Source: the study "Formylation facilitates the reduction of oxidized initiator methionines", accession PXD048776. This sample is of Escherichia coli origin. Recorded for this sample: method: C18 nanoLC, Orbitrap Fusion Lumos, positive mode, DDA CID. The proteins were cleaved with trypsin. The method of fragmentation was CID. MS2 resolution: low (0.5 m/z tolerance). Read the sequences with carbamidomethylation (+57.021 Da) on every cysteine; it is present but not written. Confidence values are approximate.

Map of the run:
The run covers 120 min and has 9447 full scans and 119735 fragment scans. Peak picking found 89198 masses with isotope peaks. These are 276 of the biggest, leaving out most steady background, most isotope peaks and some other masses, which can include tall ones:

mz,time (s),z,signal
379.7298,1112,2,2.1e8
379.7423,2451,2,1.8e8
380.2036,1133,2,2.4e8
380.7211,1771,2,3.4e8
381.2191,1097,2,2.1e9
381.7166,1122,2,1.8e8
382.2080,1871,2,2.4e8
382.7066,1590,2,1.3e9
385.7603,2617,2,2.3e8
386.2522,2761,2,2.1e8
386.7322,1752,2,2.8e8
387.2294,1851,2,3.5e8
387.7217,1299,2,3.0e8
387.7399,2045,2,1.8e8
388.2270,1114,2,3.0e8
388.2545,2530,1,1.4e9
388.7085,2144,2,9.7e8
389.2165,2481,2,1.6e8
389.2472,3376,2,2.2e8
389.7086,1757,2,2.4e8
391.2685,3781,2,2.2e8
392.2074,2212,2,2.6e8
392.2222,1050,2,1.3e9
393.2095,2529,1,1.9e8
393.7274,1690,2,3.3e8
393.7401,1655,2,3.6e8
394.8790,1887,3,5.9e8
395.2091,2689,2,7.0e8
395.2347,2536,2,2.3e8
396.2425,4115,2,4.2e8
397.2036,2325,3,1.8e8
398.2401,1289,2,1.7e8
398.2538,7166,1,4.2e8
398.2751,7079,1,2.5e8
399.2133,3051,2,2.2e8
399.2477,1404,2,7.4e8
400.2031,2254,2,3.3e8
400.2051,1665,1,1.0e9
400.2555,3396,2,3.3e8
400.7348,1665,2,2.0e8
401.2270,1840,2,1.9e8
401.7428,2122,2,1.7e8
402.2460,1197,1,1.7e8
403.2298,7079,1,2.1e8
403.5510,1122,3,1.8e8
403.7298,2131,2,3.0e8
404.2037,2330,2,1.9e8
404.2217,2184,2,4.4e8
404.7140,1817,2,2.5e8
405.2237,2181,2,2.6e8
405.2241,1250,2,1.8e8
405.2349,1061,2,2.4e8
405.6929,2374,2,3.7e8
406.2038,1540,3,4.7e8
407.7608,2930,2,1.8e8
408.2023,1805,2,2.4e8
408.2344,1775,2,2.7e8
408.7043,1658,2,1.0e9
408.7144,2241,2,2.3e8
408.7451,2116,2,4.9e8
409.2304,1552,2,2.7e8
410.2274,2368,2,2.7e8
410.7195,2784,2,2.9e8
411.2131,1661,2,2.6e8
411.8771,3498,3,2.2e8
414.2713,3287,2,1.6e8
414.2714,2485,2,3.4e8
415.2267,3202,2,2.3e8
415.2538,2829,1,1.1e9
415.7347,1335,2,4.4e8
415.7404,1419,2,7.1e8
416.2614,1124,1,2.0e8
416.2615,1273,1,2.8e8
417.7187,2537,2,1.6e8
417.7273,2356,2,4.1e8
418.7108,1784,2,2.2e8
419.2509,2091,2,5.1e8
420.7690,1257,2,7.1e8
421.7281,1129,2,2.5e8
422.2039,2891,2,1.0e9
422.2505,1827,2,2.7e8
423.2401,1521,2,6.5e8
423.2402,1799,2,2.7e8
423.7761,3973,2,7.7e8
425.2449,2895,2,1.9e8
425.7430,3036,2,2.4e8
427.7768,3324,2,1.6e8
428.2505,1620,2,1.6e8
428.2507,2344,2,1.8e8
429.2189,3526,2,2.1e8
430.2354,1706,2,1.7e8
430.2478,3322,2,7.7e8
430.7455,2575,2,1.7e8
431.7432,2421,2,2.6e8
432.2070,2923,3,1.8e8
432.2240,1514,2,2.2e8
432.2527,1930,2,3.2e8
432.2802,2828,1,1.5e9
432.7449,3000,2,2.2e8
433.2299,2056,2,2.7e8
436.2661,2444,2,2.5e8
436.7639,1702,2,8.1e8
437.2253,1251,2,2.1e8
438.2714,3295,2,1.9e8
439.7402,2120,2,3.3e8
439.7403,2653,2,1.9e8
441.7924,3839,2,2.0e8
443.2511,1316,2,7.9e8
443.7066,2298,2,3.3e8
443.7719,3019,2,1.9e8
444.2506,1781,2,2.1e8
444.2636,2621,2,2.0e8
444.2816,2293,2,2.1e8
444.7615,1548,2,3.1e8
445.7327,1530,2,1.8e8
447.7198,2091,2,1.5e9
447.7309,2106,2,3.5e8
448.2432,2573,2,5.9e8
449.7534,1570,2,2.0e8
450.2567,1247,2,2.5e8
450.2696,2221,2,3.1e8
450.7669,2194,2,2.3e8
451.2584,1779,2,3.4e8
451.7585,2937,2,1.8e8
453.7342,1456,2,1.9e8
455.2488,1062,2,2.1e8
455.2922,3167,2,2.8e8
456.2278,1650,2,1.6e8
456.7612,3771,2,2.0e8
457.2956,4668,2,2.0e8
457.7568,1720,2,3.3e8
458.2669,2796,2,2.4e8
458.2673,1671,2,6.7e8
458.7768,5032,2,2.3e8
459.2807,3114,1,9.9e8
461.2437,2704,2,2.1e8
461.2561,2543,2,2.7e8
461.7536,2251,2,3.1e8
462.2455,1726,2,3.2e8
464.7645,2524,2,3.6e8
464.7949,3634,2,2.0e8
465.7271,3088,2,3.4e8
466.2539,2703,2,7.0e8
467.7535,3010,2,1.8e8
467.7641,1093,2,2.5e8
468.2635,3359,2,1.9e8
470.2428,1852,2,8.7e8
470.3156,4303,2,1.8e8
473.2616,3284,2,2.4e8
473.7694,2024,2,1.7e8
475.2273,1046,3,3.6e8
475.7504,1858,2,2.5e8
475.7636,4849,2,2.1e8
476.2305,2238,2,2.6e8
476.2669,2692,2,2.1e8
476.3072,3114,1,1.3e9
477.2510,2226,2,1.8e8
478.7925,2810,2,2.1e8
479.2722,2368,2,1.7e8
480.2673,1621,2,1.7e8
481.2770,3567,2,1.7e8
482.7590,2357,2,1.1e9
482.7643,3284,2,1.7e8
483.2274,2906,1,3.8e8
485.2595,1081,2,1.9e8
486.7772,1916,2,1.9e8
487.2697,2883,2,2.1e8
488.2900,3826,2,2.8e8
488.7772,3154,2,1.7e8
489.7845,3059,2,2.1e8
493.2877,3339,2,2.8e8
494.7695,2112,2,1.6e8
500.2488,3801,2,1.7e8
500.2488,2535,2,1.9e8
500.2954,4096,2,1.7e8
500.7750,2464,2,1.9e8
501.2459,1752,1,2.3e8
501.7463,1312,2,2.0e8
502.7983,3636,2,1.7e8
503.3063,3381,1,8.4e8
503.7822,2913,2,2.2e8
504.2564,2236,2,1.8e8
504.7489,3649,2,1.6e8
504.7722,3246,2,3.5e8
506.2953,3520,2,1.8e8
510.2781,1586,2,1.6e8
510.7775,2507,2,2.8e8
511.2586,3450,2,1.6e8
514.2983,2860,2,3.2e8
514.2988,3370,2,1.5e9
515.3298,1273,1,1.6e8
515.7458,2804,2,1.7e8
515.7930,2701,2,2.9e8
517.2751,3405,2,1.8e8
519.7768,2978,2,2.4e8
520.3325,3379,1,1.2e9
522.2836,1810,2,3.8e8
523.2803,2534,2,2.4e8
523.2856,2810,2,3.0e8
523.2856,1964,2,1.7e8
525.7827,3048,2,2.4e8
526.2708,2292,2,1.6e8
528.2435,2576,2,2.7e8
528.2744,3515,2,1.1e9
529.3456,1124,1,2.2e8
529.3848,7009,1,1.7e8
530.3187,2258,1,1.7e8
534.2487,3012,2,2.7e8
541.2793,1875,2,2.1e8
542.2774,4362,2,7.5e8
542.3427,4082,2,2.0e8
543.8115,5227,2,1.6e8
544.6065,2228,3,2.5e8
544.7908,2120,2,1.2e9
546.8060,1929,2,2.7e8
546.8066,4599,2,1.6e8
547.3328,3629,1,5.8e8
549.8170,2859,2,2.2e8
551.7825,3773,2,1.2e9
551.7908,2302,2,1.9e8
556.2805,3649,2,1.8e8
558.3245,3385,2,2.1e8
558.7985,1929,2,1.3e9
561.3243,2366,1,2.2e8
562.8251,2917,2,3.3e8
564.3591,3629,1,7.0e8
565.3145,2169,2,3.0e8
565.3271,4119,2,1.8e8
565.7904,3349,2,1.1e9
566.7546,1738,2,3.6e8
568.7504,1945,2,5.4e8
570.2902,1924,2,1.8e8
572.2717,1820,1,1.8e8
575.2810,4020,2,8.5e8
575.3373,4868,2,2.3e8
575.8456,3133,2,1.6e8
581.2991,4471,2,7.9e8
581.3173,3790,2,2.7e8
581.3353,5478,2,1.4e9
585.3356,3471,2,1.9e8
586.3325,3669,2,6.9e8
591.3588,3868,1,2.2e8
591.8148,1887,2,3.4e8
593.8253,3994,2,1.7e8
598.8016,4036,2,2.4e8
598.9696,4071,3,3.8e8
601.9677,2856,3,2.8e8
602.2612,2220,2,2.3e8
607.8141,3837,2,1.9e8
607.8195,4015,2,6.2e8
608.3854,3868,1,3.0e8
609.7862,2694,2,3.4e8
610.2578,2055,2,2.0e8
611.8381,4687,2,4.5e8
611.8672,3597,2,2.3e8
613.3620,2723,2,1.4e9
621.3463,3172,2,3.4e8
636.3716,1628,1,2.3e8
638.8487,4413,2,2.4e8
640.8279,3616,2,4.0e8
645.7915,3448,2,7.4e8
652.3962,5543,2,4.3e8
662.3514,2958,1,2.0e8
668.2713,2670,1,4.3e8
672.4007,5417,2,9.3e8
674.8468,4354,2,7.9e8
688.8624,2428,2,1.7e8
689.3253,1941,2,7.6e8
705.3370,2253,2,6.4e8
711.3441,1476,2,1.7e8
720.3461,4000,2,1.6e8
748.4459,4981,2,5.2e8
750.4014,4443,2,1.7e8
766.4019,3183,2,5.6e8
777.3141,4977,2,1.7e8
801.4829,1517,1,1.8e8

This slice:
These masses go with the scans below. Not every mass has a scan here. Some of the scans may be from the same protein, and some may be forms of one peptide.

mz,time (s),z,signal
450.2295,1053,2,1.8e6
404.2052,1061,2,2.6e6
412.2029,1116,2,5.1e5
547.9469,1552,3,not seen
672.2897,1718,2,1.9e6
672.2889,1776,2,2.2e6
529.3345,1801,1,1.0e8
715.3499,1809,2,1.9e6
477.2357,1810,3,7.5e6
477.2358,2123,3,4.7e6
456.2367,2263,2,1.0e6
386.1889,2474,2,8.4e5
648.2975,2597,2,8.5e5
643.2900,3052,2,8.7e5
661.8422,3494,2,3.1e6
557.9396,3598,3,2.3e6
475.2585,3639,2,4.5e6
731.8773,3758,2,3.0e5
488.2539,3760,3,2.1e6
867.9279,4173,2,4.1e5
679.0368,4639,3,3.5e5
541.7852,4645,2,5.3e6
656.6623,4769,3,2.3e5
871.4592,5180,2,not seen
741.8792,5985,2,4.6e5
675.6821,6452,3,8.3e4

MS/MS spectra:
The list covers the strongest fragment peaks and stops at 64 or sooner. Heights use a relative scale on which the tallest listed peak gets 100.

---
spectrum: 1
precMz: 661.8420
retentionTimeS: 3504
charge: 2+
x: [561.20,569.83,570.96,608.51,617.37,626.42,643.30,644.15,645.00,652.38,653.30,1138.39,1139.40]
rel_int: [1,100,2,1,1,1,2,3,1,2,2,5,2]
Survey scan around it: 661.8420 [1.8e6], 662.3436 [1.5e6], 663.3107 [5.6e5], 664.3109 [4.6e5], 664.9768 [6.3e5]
Marked peaks: 1138.39 y10, 569.83 y10^2, 1139.40 y10 isotope
Proposed peptides:
1. AIPNYNVM[Dioxidation]GLAK | 0.35
From: Enoyl-[acyl-carrier-protein] reductase [NADH] FabI (fabI, P0AEK5), if the peptide is right

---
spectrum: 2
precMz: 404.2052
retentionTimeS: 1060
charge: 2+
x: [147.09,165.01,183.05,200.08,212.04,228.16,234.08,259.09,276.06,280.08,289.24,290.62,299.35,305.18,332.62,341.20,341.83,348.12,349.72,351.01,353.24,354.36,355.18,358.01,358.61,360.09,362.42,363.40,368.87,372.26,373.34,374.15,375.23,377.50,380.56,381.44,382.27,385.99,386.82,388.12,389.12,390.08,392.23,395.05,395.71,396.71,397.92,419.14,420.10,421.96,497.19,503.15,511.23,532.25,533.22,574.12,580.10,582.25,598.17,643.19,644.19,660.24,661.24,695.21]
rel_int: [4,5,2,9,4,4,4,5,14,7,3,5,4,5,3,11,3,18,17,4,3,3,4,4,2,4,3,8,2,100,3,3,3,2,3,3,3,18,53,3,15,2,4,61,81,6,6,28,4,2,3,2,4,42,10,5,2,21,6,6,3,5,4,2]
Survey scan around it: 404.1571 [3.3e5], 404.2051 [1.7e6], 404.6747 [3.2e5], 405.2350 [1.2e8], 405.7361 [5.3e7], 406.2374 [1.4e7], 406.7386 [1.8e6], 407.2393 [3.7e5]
Marked peaks: 147.09 y1, 234.08 y2, 305.18 y3, 419.14 y4, 532.25 y5, 660.24 y6, 276.06 b2, 389.12 b3, 503.15 b4, 574.12 b5, 259.09 b2-NH3, 643.19 b6-H2O, 395.05 parent-H2O^2, 390.08 b3 isotope, 420.10 y4 isotope, 533.22 y5 isotope
Proposed peptides:
1. M[Oxidation]QINASK | 0.99
From: Outer membrane lipoprotein RcsF (rcsF, P69411)

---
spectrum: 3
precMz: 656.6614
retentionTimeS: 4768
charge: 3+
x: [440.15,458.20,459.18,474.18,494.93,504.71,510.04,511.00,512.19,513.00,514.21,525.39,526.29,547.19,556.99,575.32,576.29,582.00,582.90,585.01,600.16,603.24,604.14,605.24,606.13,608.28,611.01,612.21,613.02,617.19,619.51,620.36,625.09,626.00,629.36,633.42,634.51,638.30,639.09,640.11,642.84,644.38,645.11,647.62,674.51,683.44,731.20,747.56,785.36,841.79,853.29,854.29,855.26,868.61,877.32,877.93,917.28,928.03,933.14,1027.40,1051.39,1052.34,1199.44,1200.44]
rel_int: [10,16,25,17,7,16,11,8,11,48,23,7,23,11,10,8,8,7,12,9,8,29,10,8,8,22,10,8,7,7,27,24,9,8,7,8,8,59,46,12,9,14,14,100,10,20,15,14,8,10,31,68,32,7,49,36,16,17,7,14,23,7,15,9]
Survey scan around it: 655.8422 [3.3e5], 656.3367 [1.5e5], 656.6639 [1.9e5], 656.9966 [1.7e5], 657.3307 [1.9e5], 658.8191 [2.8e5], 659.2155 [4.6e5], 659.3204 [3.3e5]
Marked peaks: 474.18 y4, 603.24 y5, 731.20 y6, 917.28 y7, 459.18 y7^2, 785.36 y12^2, 841.79 y13^2, 877.32 y14^2, 928.03 y15^2, 1051.39 b9, 526.29 b9^2, 619.51 b10^2, 683.44 b11^2, 604.14 y5 isotope, 1052.34 b9 isotope
Proposed peptides:
1. ITAIDTHWIWQEGNQR | 0.99
From: Glucarate dehydratase (gudD, P0AES3)

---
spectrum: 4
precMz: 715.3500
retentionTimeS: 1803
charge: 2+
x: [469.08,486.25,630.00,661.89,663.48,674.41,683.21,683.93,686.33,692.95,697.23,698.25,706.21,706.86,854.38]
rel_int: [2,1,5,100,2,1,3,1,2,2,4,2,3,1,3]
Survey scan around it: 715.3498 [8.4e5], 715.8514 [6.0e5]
Marked peaks: 706.21 parent-H2O^2
Proposed peptides:
1. M[Oxidation]LAH[Oxidation]CEAVTPIR | 0.25
2. M[Oxidation]LAHCEAVTP[Oxidation]IR | 0.10
Same sequence; the site is what is uncertain.
From: Enoyl-[acyl-carrier-protein] reductase [NADH] FabI (fabI, P0AEK5), if the peptide is right

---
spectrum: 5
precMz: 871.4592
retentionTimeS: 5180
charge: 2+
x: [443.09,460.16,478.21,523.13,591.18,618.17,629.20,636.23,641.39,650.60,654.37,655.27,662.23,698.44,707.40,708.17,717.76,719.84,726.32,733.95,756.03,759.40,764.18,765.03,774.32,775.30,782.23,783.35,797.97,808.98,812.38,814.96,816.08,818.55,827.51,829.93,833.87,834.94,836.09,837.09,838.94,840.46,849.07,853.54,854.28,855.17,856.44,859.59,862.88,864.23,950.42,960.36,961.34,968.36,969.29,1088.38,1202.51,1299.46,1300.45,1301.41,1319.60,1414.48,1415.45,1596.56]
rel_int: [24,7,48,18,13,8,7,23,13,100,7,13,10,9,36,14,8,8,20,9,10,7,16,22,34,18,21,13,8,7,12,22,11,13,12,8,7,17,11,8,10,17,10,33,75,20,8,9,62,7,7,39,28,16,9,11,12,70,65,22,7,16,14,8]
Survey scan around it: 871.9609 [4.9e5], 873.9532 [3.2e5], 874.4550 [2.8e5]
Marked peaks: 460.16 y4, 774.32 y7, 960.36 y8, 1088.38 y10, 1202.51 y11, 1299.46 y12, 650.60 y12^2, 1414.48 y13, 814.96 y15^2, 443.09 b4, 654.37 b6, 782.23 b8, 968.36 b9, 636.23 b6-H2O, 950.42 b9-H2O, 764.18 b8-H2O or y14^2, 775.30 y7 isotope, 783.35 b8 isotope, 961.34 y8 isotope, 969.29 b9 isotope, 1300.45 y12 isotope, 1415.45 y13 isotope
Proposed peptides:
1. ITLDPNGAWSLNEAIK | 0.99
From: Glucarate dehydratase (gudD, P0AES3)

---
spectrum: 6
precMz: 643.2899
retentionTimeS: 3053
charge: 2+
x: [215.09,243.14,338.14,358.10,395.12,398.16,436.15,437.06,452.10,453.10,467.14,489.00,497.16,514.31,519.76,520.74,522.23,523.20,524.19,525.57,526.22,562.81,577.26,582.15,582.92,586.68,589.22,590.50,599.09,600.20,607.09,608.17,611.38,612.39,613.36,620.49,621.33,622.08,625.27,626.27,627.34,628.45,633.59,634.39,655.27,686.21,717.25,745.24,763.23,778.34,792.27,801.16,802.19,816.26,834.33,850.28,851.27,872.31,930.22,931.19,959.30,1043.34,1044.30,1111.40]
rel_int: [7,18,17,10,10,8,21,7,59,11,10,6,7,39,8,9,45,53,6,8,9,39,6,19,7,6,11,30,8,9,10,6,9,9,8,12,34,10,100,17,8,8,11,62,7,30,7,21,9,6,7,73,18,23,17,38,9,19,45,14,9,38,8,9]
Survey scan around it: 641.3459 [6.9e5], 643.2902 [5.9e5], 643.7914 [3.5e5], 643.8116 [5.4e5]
Marked peaks: 395.12 y3, 452.10 y4, 523.20 y5, 686.21 y6, 801.16 y7, 930.22 y8, 1043.34 y9, 522.23 y9^2, 243.14 b2, 600.20 b5, 763.23 b6, 834.33 b7, 1111.40 b10, 467.14 b4-H2O, 582.15 b5-H2O, 745.24 b6-H2O, 816.26 b7-H2O, 215.09 a2, 338.14 b3-H2O or y2, 634.39 parent-H2O^2, 453.10 y4 isotope, 524.19 y5 isotope, 802.19 y7 isotope, 931.19 y8 isotope, 1044.30 y9 isotope
Proposed peptides:
1. EILEDYAGGM[Dioxidation]R | 0.85
From: NADH-quinone oxidoreductase subunit F (nuoF, P31979)

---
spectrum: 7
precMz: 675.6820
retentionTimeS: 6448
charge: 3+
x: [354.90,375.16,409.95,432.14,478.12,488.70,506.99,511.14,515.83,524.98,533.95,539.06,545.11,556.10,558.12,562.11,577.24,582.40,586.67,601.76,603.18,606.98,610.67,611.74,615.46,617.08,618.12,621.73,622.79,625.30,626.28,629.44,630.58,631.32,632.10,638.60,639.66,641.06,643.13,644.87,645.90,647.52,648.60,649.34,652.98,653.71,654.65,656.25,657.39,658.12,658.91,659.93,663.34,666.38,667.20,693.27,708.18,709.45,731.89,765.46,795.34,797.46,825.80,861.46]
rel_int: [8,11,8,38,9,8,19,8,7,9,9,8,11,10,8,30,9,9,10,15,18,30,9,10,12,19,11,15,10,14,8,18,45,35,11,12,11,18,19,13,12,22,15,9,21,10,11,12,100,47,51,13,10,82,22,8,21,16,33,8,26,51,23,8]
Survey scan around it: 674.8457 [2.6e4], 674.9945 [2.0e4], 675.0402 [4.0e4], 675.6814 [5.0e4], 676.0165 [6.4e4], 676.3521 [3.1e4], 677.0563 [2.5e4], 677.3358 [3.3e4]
Marked peaks: 375.16 y3, 432.14 y4, 545.11 y5, 708.18 y6, 795.34 y7, 478.12 b4, 797.46 b15^2, 861.46 b17^2, 765.46 y15-H2O^2, 558.12 b5-NH3, 731.89 b14-H2O^2
Proposed peptides:
1. SM[Dioxidation]LNPGSALLTLSYLGAER | 0.35
From: Enoyl-[acyl-carrier-protein] reductase [NADH] FabI (fabI, P0AEK5), if the peptide is right

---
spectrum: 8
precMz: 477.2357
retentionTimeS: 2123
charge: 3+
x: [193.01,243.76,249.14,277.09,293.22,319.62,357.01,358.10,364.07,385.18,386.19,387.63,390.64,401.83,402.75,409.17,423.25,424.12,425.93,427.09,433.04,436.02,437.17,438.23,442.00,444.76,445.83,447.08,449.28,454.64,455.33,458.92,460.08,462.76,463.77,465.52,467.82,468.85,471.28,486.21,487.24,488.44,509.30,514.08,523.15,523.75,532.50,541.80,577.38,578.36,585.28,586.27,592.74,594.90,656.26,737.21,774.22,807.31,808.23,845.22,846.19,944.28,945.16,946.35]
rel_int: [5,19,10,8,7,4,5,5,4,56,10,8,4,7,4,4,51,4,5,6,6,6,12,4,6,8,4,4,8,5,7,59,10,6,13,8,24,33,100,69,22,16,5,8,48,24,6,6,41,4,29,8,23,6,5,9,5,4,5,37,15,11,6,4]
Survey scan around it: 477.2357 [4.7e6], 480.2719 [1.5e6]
Marked peaks: 385.18 y3, 193.01 y3^2, 486.21 y4, 243.76 y4^2, 585.28 y5, 656.26 y6, 541.80 y9^2, 577.38 y10^2, 277.09 b2, 774.22 b6, 387.63 b6^2, 845.22 b7, 423.25 b7^2, 944.28 b8, 523.15 b9^2, 463.77 b8-H2O^2, 249.14 a2, 471.28 parent-H2O^3, 386.19 y3 isotope, 487.24 y4 isotope, 586.27 y5 isotope, 846.19 b7 isotope, 945.16 b8 isotope
Proposed peptides:
1. M[Dioxidation]LAHCEAVTPIR | 0.85
From: Enoyl-[acyl-carrier-protein] reductase [NADH] FabI (fabI, P0AEK5)

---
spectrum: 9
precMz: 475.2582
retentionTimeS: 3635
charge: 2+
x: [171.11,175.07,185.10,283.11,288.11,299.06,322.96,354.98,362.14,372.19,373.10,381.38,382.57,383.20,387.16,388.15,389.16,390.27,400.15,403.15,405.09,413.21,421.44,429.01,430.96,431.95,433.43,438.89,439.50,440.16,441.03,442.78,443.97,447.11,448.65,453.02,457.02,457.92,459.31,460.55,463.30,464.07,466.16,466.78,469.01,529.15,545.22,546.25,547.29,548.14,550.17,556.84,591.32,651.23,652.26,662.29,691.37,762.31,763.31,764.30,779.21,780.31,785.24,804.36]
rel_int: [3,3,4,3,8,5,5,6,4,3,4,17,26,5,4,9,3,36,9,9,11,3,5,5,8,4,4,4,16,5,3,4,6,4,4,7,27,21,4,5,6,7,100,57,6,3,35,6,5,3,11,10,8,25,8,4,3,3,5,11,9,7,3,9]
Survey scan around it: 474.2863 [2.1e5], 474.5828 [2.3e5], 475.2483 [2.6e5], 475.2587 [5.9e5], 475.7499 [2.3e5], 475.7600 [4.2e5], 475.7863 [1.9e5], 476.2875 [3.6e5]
Marked peaks: 175.07 y1, 288.11 y2, 403.15 y3, 550.17 y4, 651.23 y5, 779.21 y6, 390.27 y6^2, 171.11 b2, 299.06 b3, 400.15 b4, 662.29 b6, 762.31 y6-NH3, 383.20 b4-NH3, 529.15 b5-H2O, 372.19 a4, 466.16 parent-H2O^2, 652.26 y5 isotope
Proposed peptides:
1. GLQTFDLR | 0.99
From: Glucarate dehydratase (gudD, P0AES3)

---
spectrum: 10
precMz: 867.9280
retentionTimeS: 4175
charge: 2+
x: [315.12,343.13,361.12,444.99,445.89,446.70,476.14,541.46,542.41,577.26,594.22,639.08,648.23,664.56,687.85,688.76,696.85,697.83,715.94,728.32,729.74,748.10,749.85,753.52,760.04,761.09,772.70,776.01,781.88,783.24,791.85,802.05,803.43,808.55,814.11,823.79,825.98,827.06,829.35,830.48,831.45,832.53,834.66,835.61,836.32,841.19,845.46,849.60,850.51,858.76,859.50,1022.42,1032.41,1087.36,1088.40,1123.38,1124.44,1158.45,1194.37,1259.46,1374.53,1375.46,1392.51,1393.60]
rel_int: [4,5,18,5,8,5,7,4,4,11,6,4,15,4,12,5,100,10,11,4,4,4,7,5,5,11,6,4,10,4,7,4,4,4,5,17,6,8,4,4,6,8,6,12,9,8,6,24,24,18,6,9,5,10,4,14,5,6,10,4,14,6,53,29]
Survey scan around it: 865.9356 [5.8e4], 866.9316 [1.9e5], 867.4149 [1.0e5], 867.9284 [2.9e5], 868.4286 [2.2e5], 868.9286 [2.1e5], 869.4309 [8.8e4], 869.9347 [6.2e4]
Marked peaks: 361.12 y2, 476.14 y3, 577.26 y4, 648.23 y5, 761.09 y6, 1022.42 y8, 1123.38 y9, 1194.37 y10, 1392.51 y12, 696.85 y12^2, 781.88 y14^2, 832.53 y15^2, 1087.36 b11, 1158.45 b12, 1259.46 b13, 1374.53 b14, 687.85 y12-H2O^2, 594.22 b7-H2O, 315.12 a4, 858.76 parent-H2O^2, 1088.40 b11 isotope, 1124.44 y9 isotope, 1393.60 y12 isotope
Proposed peptides:
1. ATGLPTATNM[Oxidation]IATDWR | 0.99
From: Glucarate dehydratase (gudD, P0AES3)

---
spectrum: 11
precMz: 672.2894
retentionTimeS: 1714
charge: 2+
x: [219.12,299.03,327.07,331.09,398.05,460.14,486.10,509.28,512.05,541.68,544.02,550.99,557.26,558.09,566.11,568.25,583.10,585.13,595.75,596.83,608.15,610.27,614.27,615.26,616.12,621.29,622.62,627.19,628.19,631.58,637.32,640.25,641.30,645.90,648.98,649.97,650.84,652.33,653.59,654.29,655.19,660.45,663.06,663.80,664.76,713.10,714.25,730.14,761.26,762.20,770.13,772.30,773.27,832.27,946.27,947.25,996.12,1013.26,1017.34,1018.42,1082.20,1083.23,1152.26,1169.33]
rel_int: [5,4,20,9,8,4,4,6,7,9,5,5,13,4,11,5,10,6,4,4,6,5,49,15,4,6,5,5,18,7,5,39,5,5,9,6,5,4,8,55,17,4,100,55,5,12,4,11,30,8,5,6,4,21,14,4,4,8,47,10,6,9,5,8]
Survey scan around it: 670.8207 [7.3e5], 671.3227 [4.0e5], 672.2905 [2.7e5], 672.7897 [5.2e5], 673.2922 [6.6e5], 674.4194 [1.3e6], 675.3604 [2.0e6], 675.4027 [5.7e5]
Marked peaks: 331.09 y3, 460.14 y4, 557.26 y5, 614.27 y6, 761.26 y7, 832.27 y8, 946.27 y9, 1017.34 y10, 509.28 y10^2, 327.07 b2, 398.05 b3, 512.05 b4, 583.10 b5, 730.14 b6, 1013.26 b9, 1169.33 b11, 566.11 b5-NH3, 713.10 b6-NH3, 770.13 b7-NH3, 1152.26 b11-NH3, 299.03 a2, 663.06 parent-H2O^2, 558.09 y5 isotope, 615.26 y6 isotope, 714.25 b6-NH3 isotope, 762.20 y7 isotope, 947.25 y9 isotope, 1018.42 y10 isotope
Proposed peptides:
1. YM[Dioxidation]ANAM[Oxidation]GPEGVR | 0.85
From: Enoyl-[acyl-carrier-protein] reductase [NADH] FabI (fabI, P0AEK5)

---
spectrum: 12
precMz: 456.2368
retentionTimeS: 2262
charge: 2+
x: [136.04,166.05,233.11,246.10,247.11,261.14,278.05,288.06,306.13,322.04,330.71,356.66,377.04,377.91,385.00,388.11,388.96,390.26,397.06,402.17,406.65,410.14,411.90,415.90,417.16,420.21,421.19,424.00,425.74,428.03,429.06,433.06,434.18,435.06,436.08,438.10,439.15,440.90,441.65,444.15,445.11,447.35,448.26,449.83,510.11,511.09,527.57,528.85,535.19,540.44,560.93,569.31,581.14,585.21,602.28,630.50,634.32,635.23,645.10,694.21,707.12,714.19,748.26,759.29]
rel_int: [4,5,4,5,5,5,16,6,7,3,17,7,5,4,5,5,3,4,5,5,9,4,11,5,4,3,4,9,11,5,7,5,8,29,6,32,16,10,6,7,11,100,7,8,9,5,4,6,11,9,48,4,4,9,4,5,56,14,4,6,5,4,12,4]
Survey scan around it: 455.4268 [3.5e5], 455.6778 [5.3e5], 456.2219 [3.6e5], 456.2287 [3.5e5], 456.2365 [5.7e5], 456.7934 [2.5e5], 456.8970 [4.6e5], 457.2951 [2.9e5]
Marked peaks: 388.11 y4, 535.19 y5, 634.32 y6, 278.05 b2, 377.04 b3, 581.14 b5, 694.21 b6, 261.14 b2-NH3, 748.26 y7 or b7-NH3, 447.35 parent-H2O^2, 635.23 y6 isotope
Proposed peptides:
1. YNVM[Oxidation]GLAK | 0.99
From: Enoyl-[acyl-carrier-protein] reductase [NADH] FabI (fabI, P0AEK5)

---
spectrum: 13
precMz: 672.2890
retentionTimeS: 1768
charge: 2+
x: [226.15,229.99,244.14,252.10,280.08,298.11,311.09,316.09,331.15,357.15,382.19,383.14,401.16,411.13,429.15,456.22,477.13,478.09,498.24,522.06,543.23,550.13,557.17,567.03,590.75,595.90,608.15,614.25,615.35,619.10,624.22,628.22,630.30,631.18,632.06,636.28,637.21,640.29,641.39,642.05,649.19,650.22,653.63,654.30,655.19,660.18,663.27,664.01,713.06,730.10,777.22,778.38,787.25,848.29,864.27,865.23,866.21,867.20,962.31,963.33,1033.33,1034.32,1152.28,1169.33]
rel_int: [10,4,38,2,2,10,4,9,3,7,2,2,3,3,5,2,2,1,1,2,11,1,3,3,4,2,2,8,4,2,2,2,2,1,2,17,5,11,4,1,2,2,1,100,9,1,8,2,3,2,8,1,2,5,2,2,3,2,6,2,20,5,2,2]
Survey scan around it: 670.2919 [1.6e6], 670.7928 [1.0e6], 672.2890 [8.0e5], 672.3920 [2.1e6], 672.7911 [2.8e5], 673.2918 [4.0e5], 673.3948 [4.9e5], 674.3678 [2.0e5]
The same precursor as scan 11. A modification may sit on another residue here, which would move the fragments between the two sites. The peaks in common include that scan's b6, b11, y3, y5 and y6.
Marked peaks: 331.15 y3, 557.17 y5, 614.25 y6, 777.22 y7, 848.29 y8, 962.31 y9, 1033.33 y10, 590.75 y11^2, 311.09 b2, 567.03 b5, 730.10 b6, 1169.33 b11, 550.13 b5-NH3, 713.06 b6-NH3, 866.21 b8-H2O, 663.27 parent-H2O^2, 615.35 y6 isotope, 778.38 y7 isotope, 963.33 y9 isotope, 1034.32 y10 isotope
Proposed peptides:
1. YM[Oxidation]ANAM[Dioxidation]GPEGVR | 0.90
From: Enoyl-[acyl-carrier-protein] reductase [NADH] FabI (fabI, P0AEK5)

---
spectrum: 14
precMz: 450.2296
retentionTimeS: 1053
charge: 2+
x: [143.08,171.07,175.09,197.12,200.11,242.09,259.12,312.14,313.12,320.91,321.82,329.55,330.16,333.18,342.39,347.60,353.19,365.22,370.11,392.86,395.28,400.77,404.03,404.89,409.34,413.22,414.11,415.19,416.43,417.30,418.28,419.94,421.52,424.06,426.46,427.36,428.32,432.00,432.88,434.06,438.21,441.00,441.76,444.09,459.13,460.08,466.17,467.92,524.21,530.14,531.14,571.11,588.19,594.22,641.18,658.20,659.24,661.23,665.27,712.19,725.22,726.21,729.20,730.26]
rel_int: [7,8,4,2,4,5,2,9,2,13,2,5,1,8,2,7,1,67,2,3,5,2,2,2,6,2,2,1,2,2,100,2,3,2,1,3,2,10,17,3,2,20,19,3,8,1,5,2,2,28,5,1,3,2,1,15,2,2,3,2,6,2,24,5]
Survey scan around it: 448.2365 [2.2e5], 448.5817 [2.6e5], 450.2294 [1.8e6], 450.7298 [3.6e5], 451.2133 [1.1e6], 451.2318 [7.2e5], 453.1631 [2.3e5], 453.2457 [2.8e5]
Marked peaks: 175.09 y1, 312.14 y2, 459.13 y3, 530.14 y4, 658.20 y5, 329.55 y5^2, 729.20 y6, 365.22 y6^2, 171.07 b2, 242.09 b3, 588.19 b6, 725.22 b7, 424.06 b5-NH3, 143.08 a2, 460.08 y3 isotope, 531.14 y4 isotope, 659.24 y5 isotope, 726.21 b7 isotope, 730.26 y6 isotope
Proposed peptides:
1. GIAQAM[Oxidation]HR | 0.99
From: Enoyl-[acyl-carrier-protein] reductase [NADH] FabI (fabI, P0AEK5)

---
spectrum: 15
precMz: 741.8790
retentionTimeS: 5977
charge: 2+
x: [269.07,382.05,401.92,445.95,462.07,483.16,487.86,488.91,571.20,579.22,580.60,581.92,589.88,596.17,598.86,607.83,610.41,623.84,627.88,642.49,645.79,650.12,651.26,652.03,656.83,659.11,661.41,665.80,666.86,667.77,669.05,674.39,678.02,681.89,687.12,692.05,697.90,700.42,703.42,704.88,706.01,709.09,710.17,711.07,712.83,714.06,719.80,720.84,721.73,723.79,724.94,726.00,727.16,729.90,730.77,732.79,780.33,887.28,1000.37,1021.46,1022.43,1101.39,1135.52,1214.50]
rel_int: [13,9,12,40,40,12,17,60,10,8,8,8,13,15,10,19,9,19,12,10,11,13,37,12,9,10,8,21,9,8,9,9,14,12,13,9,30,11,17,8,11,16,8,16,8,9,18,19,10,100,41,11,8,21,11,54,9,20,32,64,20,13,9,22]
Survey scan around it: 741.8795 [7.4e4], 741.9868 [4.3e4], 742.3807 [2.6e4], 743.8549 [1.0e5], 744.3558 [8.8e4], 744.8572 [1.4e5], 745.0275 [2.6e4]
Marked peaks: 269.07 y2, 382.05 y3, 483.16 y4, 596.17 y5, 780.33 y7, 1021.46 y10, 1135.52 y11, 462.07 b4, 887.28 b9, 1000.37 b10, 1101.39 b11, 1214.50 b12, 732.79 parent-H2O^2, 1022.43 y10 isotope
Proposed peptides:
1. SM[Oxidation]LNPGSALLTLSY | 0.98
From: Enoyl-[acyl-carrier-protein] reductase [NADH] FabI (fabI, P0AEK5)

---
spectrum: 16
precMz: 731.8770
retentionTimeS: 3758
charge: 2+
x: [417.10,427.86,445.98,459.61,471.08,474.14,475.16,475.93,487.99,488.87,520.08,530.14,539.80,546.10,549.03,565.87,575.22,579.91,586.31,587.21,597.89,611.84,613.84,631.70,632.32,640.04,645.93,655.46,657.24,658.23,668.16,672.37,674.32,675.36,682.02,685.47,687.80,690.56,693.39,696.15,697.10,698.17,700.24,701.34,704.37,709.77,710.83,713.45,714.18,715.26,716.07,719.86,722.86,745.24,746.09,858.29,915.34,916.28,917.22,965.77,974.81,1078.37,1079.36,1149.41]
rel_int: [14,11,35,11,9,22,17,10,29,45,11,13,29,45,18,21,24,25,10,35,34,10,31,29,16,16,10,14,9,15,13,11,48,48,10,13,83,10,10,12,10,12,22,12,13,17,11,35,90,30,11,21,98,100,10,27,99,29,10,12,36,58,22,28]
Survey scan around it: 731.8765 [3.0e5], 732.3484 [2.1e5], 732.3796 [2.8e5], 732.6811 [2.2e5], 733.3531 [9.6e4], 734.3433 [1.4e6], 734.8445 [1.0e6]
Marked peaks: 546.10 y4, 674.32 y5, 745.24 y6, 858.29 y7, 915.34 y8, 1078.37 y9, 539.80 y9^2, 1149.41 y10, 575.22 y10^2, 631.70 y11^2, 675.36 y12^2, 530.14 b5-H2O, 587.21 b6-H2O, 700.24 b7-H2O, 722.86 parent-H2O^2, 701.34 b7-H2O isotope, 746.09 y6 isotope, 916.28 y8 isotope, 1079.36 y9 isotope
Proposed peptides:
1. LSIAYGIAQAM[Dioxidation]HR | 0.85
From: Enoyl-[acyl-carrier-protein] reductase [NADH] FabI (fabI, P0AEK5)

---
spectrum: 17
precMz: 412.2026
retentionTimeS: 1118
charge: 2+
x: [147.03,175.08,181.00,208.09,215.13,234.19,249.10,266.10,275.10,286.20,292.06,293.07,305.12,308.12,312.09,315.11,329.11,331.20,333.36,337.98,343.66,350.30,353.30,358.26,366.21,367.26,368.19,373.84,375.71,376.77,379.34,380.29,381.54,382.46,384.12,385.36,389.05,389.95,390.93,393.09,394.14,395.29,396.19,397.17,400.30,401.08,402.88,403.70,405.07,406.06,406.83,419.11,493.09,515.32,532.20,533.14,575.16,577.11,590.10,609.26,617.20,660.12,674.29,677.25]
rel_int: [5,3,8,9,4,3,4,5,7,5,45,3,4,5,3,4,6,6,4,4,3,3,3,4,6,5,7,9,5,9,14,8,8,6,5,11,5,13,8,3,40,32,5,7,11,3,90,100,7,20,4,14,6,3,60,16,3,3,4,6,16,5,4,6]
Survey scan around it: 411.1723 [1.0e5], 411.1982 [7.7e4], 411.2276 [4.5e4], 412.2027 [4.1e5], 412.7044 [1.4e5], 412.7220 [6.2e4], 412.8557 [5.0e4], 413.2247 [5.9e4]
Compared with scan 2, this peptide measures about 15.99 Da heavier. The peaks in common include scan 2's y1, y2, y3, y4 and y5. Moved by the same mass: scan 2's b2 to 292.06, b3 to 405.07, b5 to 590.10.
Marked peaks: 147.03 y1, 234.19 y2, 305.12 y3, 419.11 y4, 532.20 y5, 292.06 b2, 405.07 b3, 590.10 b5, 677.25 b6, 275.10 b2-NH3, 402.88 parent-H2O^2, 533.14 y5 isotope
Proposed peptides:
1. M[Dioxidation]QINASK | 0.90
From: Outer membrane lipoprotein RcsF (rcsF, P69411)

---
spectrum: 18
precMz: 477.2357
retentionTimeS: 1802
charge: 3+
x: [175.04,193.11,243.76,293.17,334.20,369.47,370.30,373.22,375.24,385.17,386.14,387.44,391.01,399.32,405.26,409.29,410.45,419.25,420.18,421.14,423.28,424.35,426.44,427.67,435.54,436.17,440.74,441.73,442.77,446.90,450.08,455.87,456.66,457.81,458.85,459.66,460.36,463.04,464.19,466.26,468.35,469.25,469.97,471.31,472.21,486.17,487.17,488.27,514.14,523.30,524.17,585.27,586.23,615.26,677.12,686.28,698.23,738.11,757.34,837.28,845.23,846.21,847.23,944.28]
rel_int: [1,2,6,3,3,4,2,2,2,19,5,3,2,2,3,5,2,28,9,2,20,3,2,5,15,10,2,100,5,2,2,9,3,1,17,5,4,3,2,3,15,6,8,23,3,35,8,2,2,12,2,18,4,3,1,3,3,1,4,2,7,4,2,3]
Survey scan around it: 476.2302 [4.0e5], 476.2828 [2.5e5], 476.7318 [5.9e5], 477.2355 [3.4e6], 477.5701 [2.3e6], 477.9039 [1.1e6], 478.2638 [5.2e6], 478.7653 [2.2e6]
Marked peaks: 385.17 y3, 486.17 y4, 845.23 b7, 423.28 b7^2, 944.28 b8, 523.30 b9^2, 468.35 y4-H2O, 585.27 y5 or y10^2, 471.31 parent-H2O^3, 386.14 y3 isotope, 487.17 y4 isotope, 846.21 b7 isotope
Proposed peptides:
1. M[Oxidation]LAH[Oxidation]CEAVTPIR | 0.35
From: Enoyl-[acyl-carrier-protein] reductase [NADH] FabI (fabI, P0AEK5), if the peptide is right

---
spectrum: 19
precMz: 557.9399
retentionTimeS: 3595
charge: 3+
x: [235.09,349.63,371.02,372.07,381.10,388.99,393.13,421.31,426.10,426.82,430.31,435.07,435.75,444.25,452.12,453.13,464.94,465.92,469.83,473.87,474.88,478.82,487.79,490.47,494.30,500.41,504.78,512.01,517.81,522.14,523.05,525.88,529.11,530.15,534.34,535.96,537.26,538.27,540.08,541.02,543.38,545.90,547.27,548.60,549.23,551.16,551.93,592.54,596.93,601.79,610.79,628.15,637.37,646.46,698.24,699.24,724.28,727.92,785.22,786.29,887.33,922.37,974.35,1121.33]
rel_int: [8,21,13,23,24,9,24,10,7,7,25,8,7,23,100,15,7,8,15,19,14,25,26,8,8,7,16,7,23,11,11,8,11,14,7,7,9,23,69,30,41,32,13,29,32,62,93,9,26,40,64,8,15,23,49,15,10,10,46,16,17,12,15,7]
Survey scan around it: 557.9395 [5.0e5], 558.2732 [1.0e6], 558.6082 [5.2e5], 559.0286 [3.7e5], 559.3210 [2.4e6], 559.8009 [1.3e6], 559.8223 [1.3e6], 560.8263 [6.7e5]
Marked peaks: 381.10 y3, 452.12 y4, 551.16 y5, 698.24 y6, 349.63 y6^2, 785.22 y7, 393.13 y7^2, 724.28 b7, 887.33 b8, 444.25 b8^2, 974.35 b9, 487.79 b9^2, 1121.33 b10, 610.79 b11^2, 646.46 b12^2, 727.92 b13^2, 478.82 b9-H2O^2, 601.79 b11-H2O^2, 435.07 y4-NH3 or b8-H2O^2, 637.37 b12-H2O^2 or b6, 551.93 parent-H2O^3, 453.13 y4 isotope, 699.24 y6 isotope, 786.29 y7 isotope
Proposed peptides:
1. IAHDISSYSFVAM[Dioxidation]AK | 0.90
From: Enoyl-[acyl-carrier-protein] reductase [NADH] FabI (fabI, P0AEK5)

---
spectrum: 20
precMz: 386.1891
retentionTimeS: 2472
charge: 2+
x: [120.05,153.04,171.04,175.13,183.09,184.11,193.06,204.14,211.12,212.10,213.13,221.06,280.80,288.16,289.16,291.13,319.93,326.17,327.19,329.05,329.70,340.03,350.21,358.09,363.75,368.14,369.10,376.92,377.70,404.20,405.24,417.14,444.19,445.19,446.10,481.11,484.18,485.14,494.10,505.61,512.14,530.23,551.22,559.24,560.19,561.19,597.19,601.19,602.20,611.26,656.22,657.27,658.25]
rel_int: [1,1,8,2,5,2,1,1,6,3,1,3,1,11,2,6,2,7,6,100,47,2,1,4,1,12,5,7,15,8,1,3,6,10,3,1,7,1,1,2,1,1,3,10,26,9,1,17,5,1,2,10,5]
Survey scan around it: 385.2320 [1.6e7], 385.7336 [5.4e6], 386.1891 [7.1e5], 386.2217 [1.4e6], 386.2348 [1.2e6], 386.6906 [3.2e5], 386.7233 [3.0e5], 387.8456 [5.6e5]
Marked peaks: 291.13 y3, 404.20 y4, 221.06 b2, 368.14 b3, 405.24 y4 isotope
Proposed peptides:
1. M[Dioxidation]GFLSGK | 0.40
From: Enoyl-[acyl-carrier-protein] reductase [NADH] FabI (fabI, P0AEK5), if the peptide is right

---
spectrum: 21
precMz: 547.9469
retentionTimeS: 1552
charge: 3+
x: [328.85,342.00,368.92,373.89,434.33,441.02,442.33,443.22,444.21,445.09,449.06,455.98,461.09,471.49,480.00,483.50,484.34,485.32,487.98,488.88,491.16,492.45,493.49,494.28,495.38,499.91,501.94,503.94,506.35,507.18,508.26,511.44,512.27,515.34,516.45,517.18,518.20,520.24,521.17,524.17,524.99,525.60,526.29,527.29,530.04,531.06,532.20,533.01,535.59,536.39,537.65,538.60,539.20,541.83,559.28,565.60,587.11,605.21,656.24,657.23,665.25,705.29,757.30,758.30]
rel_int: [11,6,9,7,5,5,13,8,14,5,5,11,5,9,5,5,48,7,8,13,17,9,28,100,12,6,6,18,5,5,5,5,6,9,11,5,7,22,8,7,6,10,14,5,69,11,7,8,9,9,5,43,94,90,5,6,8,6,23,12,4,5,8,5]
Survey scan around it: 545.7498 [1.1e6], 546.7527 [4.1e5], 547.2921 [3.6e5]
Marked peaks: 444.21 y4, 559.28 y5, 656.24 y6, 757.30 y7, 536.39 b4, 665.25 b5, 368.92 b6^2, 442.33 b7^2, 328.85 y6^2 or b8^3, 445.09 y4 isotope, 657.23 y6 isotope, 758.30 y7 isotope
Proposed peptides:
1. LRHEEAM[Oxidation]TPDAVVR at M+2 | 0.98
From: Glucarate dehydratase (gudD, P0AES3)

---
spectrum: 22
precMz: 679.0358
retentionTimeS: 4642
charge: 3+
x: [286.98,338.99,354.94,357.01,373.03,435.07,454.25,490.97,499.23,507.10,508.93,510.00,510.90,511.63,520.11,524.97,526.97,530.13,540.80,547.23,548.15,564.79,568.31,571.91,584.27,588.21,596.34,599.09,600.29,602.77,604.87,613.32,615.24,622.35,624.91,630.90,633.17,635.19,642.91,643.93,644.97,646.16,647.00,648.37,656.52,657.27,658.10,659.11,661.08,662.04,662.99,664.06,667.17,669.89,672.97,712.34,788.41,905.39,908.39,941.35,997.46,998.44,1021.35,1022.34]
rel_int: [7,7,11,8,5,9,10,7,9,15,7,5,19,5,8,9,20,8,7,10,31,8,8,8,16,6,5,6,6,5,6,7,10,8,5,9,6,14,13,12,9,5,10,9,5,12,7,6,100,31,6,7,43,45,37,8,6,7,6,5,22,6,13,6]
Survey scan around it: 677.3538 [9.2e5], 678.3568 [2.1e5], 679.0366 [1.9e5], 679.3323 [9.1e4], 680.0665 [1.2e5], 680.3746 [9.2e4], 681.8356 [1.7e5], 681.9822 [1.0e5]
Marked peaks: none
Proposed peptides: not identified

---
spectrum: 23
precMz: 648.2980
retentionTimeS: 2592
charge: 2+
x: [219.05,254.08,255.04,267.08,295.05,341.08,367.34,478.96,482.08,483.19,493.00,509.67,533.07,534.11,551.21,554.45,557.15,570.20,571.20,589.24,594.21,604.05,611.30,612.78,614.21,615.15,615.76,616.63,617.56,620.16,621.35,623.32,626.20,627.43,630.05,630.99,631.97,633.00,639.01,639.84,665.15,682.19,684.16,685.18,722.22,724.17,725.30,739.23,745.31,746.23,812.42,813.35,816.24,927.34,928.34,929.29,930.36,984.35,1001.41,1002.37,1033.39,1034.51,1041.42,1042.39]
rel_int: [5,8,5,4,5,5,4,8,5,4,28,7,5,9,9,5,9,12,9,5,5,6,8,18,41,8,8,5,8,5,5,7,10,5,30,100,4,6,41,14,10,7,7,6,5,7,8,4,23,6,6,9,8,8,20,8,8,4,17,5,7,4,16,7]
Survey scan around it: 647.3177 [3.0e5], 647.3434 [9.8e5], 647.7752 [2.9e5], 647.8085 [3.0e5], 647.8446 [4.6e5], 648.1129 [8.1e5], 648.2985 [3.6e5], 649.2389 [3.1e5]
Against scan 13, the neutral mass is about 47.98 Da lighter. Shared peaks include scan 13's y5 and y6. Moved by the same mass: scan 13's b6 to 682.19.
Marked peaks: 557.15 y5, 614.21 y6, 745.31 y7, 816.24 y8, 1001.41 y10, 295.05 b2, 551.21 b5, 682.19 b6, 739.23 b7, 984.35 y10-NH3, 533.07 b5-H2O, 534.11 b5-NH3, 665.15 b6-NH3, 722.22 b7-NH3, 267.08 a2, 639.01 parent-H2O^2, 615.15 y6 isotope, 746.23 y7 isotope, 1002.37 y10 isotope
Proposed peptides:
1. YMANAMGPEGVR | 0.99
From: Enoyl-[acyl-carrier-protein] reductase [NADH] FabI (fabI, P0AEK5)

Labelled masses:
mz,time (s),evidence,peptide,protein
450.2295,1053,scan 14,GIAQAM[Oxidation]HR,fabI
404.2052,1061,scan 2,M[Oxidation]QINASK,rcsF
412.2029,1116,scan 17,M[Dioxidation]QINASK,rcsF
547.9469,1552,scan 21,LRHEEAM[Oxidation]TPDAVVR at M+2,gudD
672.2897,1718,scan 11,YM[Dioxidation]ANAM[Oxidation]GPEGVR,fabI
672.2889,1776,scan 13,YM[Oxidation]ANAM[Dioxidation]GPEGVR,fabI
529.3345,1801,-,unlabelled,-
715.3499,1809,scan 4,M[Oxidation]LAH[Oxidation]CEAVTPIR (only a guess),"fabI, if the peptide is right"
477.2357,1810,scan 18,M[Oxidation]LAH[Oxidation]CEAVTPIR (only a guess),"fabI, if the peptide is right"
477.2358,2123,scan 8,M[Dioxidation]LAHCEAVTPIR,fabI
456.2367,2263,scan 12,YNVM[Oxidation]GLAK,fabI
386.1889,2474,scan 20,M[Dioxidation]GFLSGK (only a guess),"fabI, if the peptide is right"
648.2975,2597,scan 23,YMANAMGPEGVR,fabI
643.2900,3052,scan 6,EILEDYAGGM[Dioxidation]R,nuoF
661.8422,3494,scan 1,AIPNYNVM[Dioxidation]GLAK (only a guess),"fabI, if the peptide is right"
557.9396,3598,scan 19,IAHDISSYSFVAM[Dioxidation]AK,fabI
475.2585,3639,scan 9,GLQTFDLR,gudD
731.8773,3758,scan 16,LSIAYGIAQAM[Dioxidation]HR,fabI
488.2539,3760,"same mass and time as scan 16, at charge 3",LSIAYGIAQAM[Dioxidation]HR,fabI
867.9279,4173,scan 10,ATGLPTATNM[Oxidation]IATDWR,gudD
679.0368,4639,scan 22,unlabelled,-
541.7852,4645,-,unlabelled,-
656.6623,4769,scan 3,ITAIDTHWIWQEGNQR,gudD
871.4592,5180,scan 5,ITLDPNGAWSLNEAIK,gudD
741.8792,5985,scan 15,SM[Oxidation]LNPGSALLTLSY,fabI
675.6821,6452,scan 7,SM[Dioxidation]LNPGSALLTLSYLGAER (only a guess),"fabI, if the peptide is right"

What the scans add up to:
- Scans 3, 5, 9, 10 and 21: 5 peptides of Glucarate dehydratase (gudD, P0AES3). These scans cover residues 100-107, 177-190, 232-247, 281-296 and 362-377 of its 446 residues.
- Scans 8, 11, 12, 13, 14, 15, 16, 19 and 23: 7 peptides of Enoyl-[acyl-carrier-protein] reductase [NADH] FabI (fabI, P0AEK5). These scans cover residues 18-30, 115-129, 133-146, 156-163, 172-183 and 206-217 of its 262 residues. Scans 1, 4, 7, 18 and 20 may belong here too.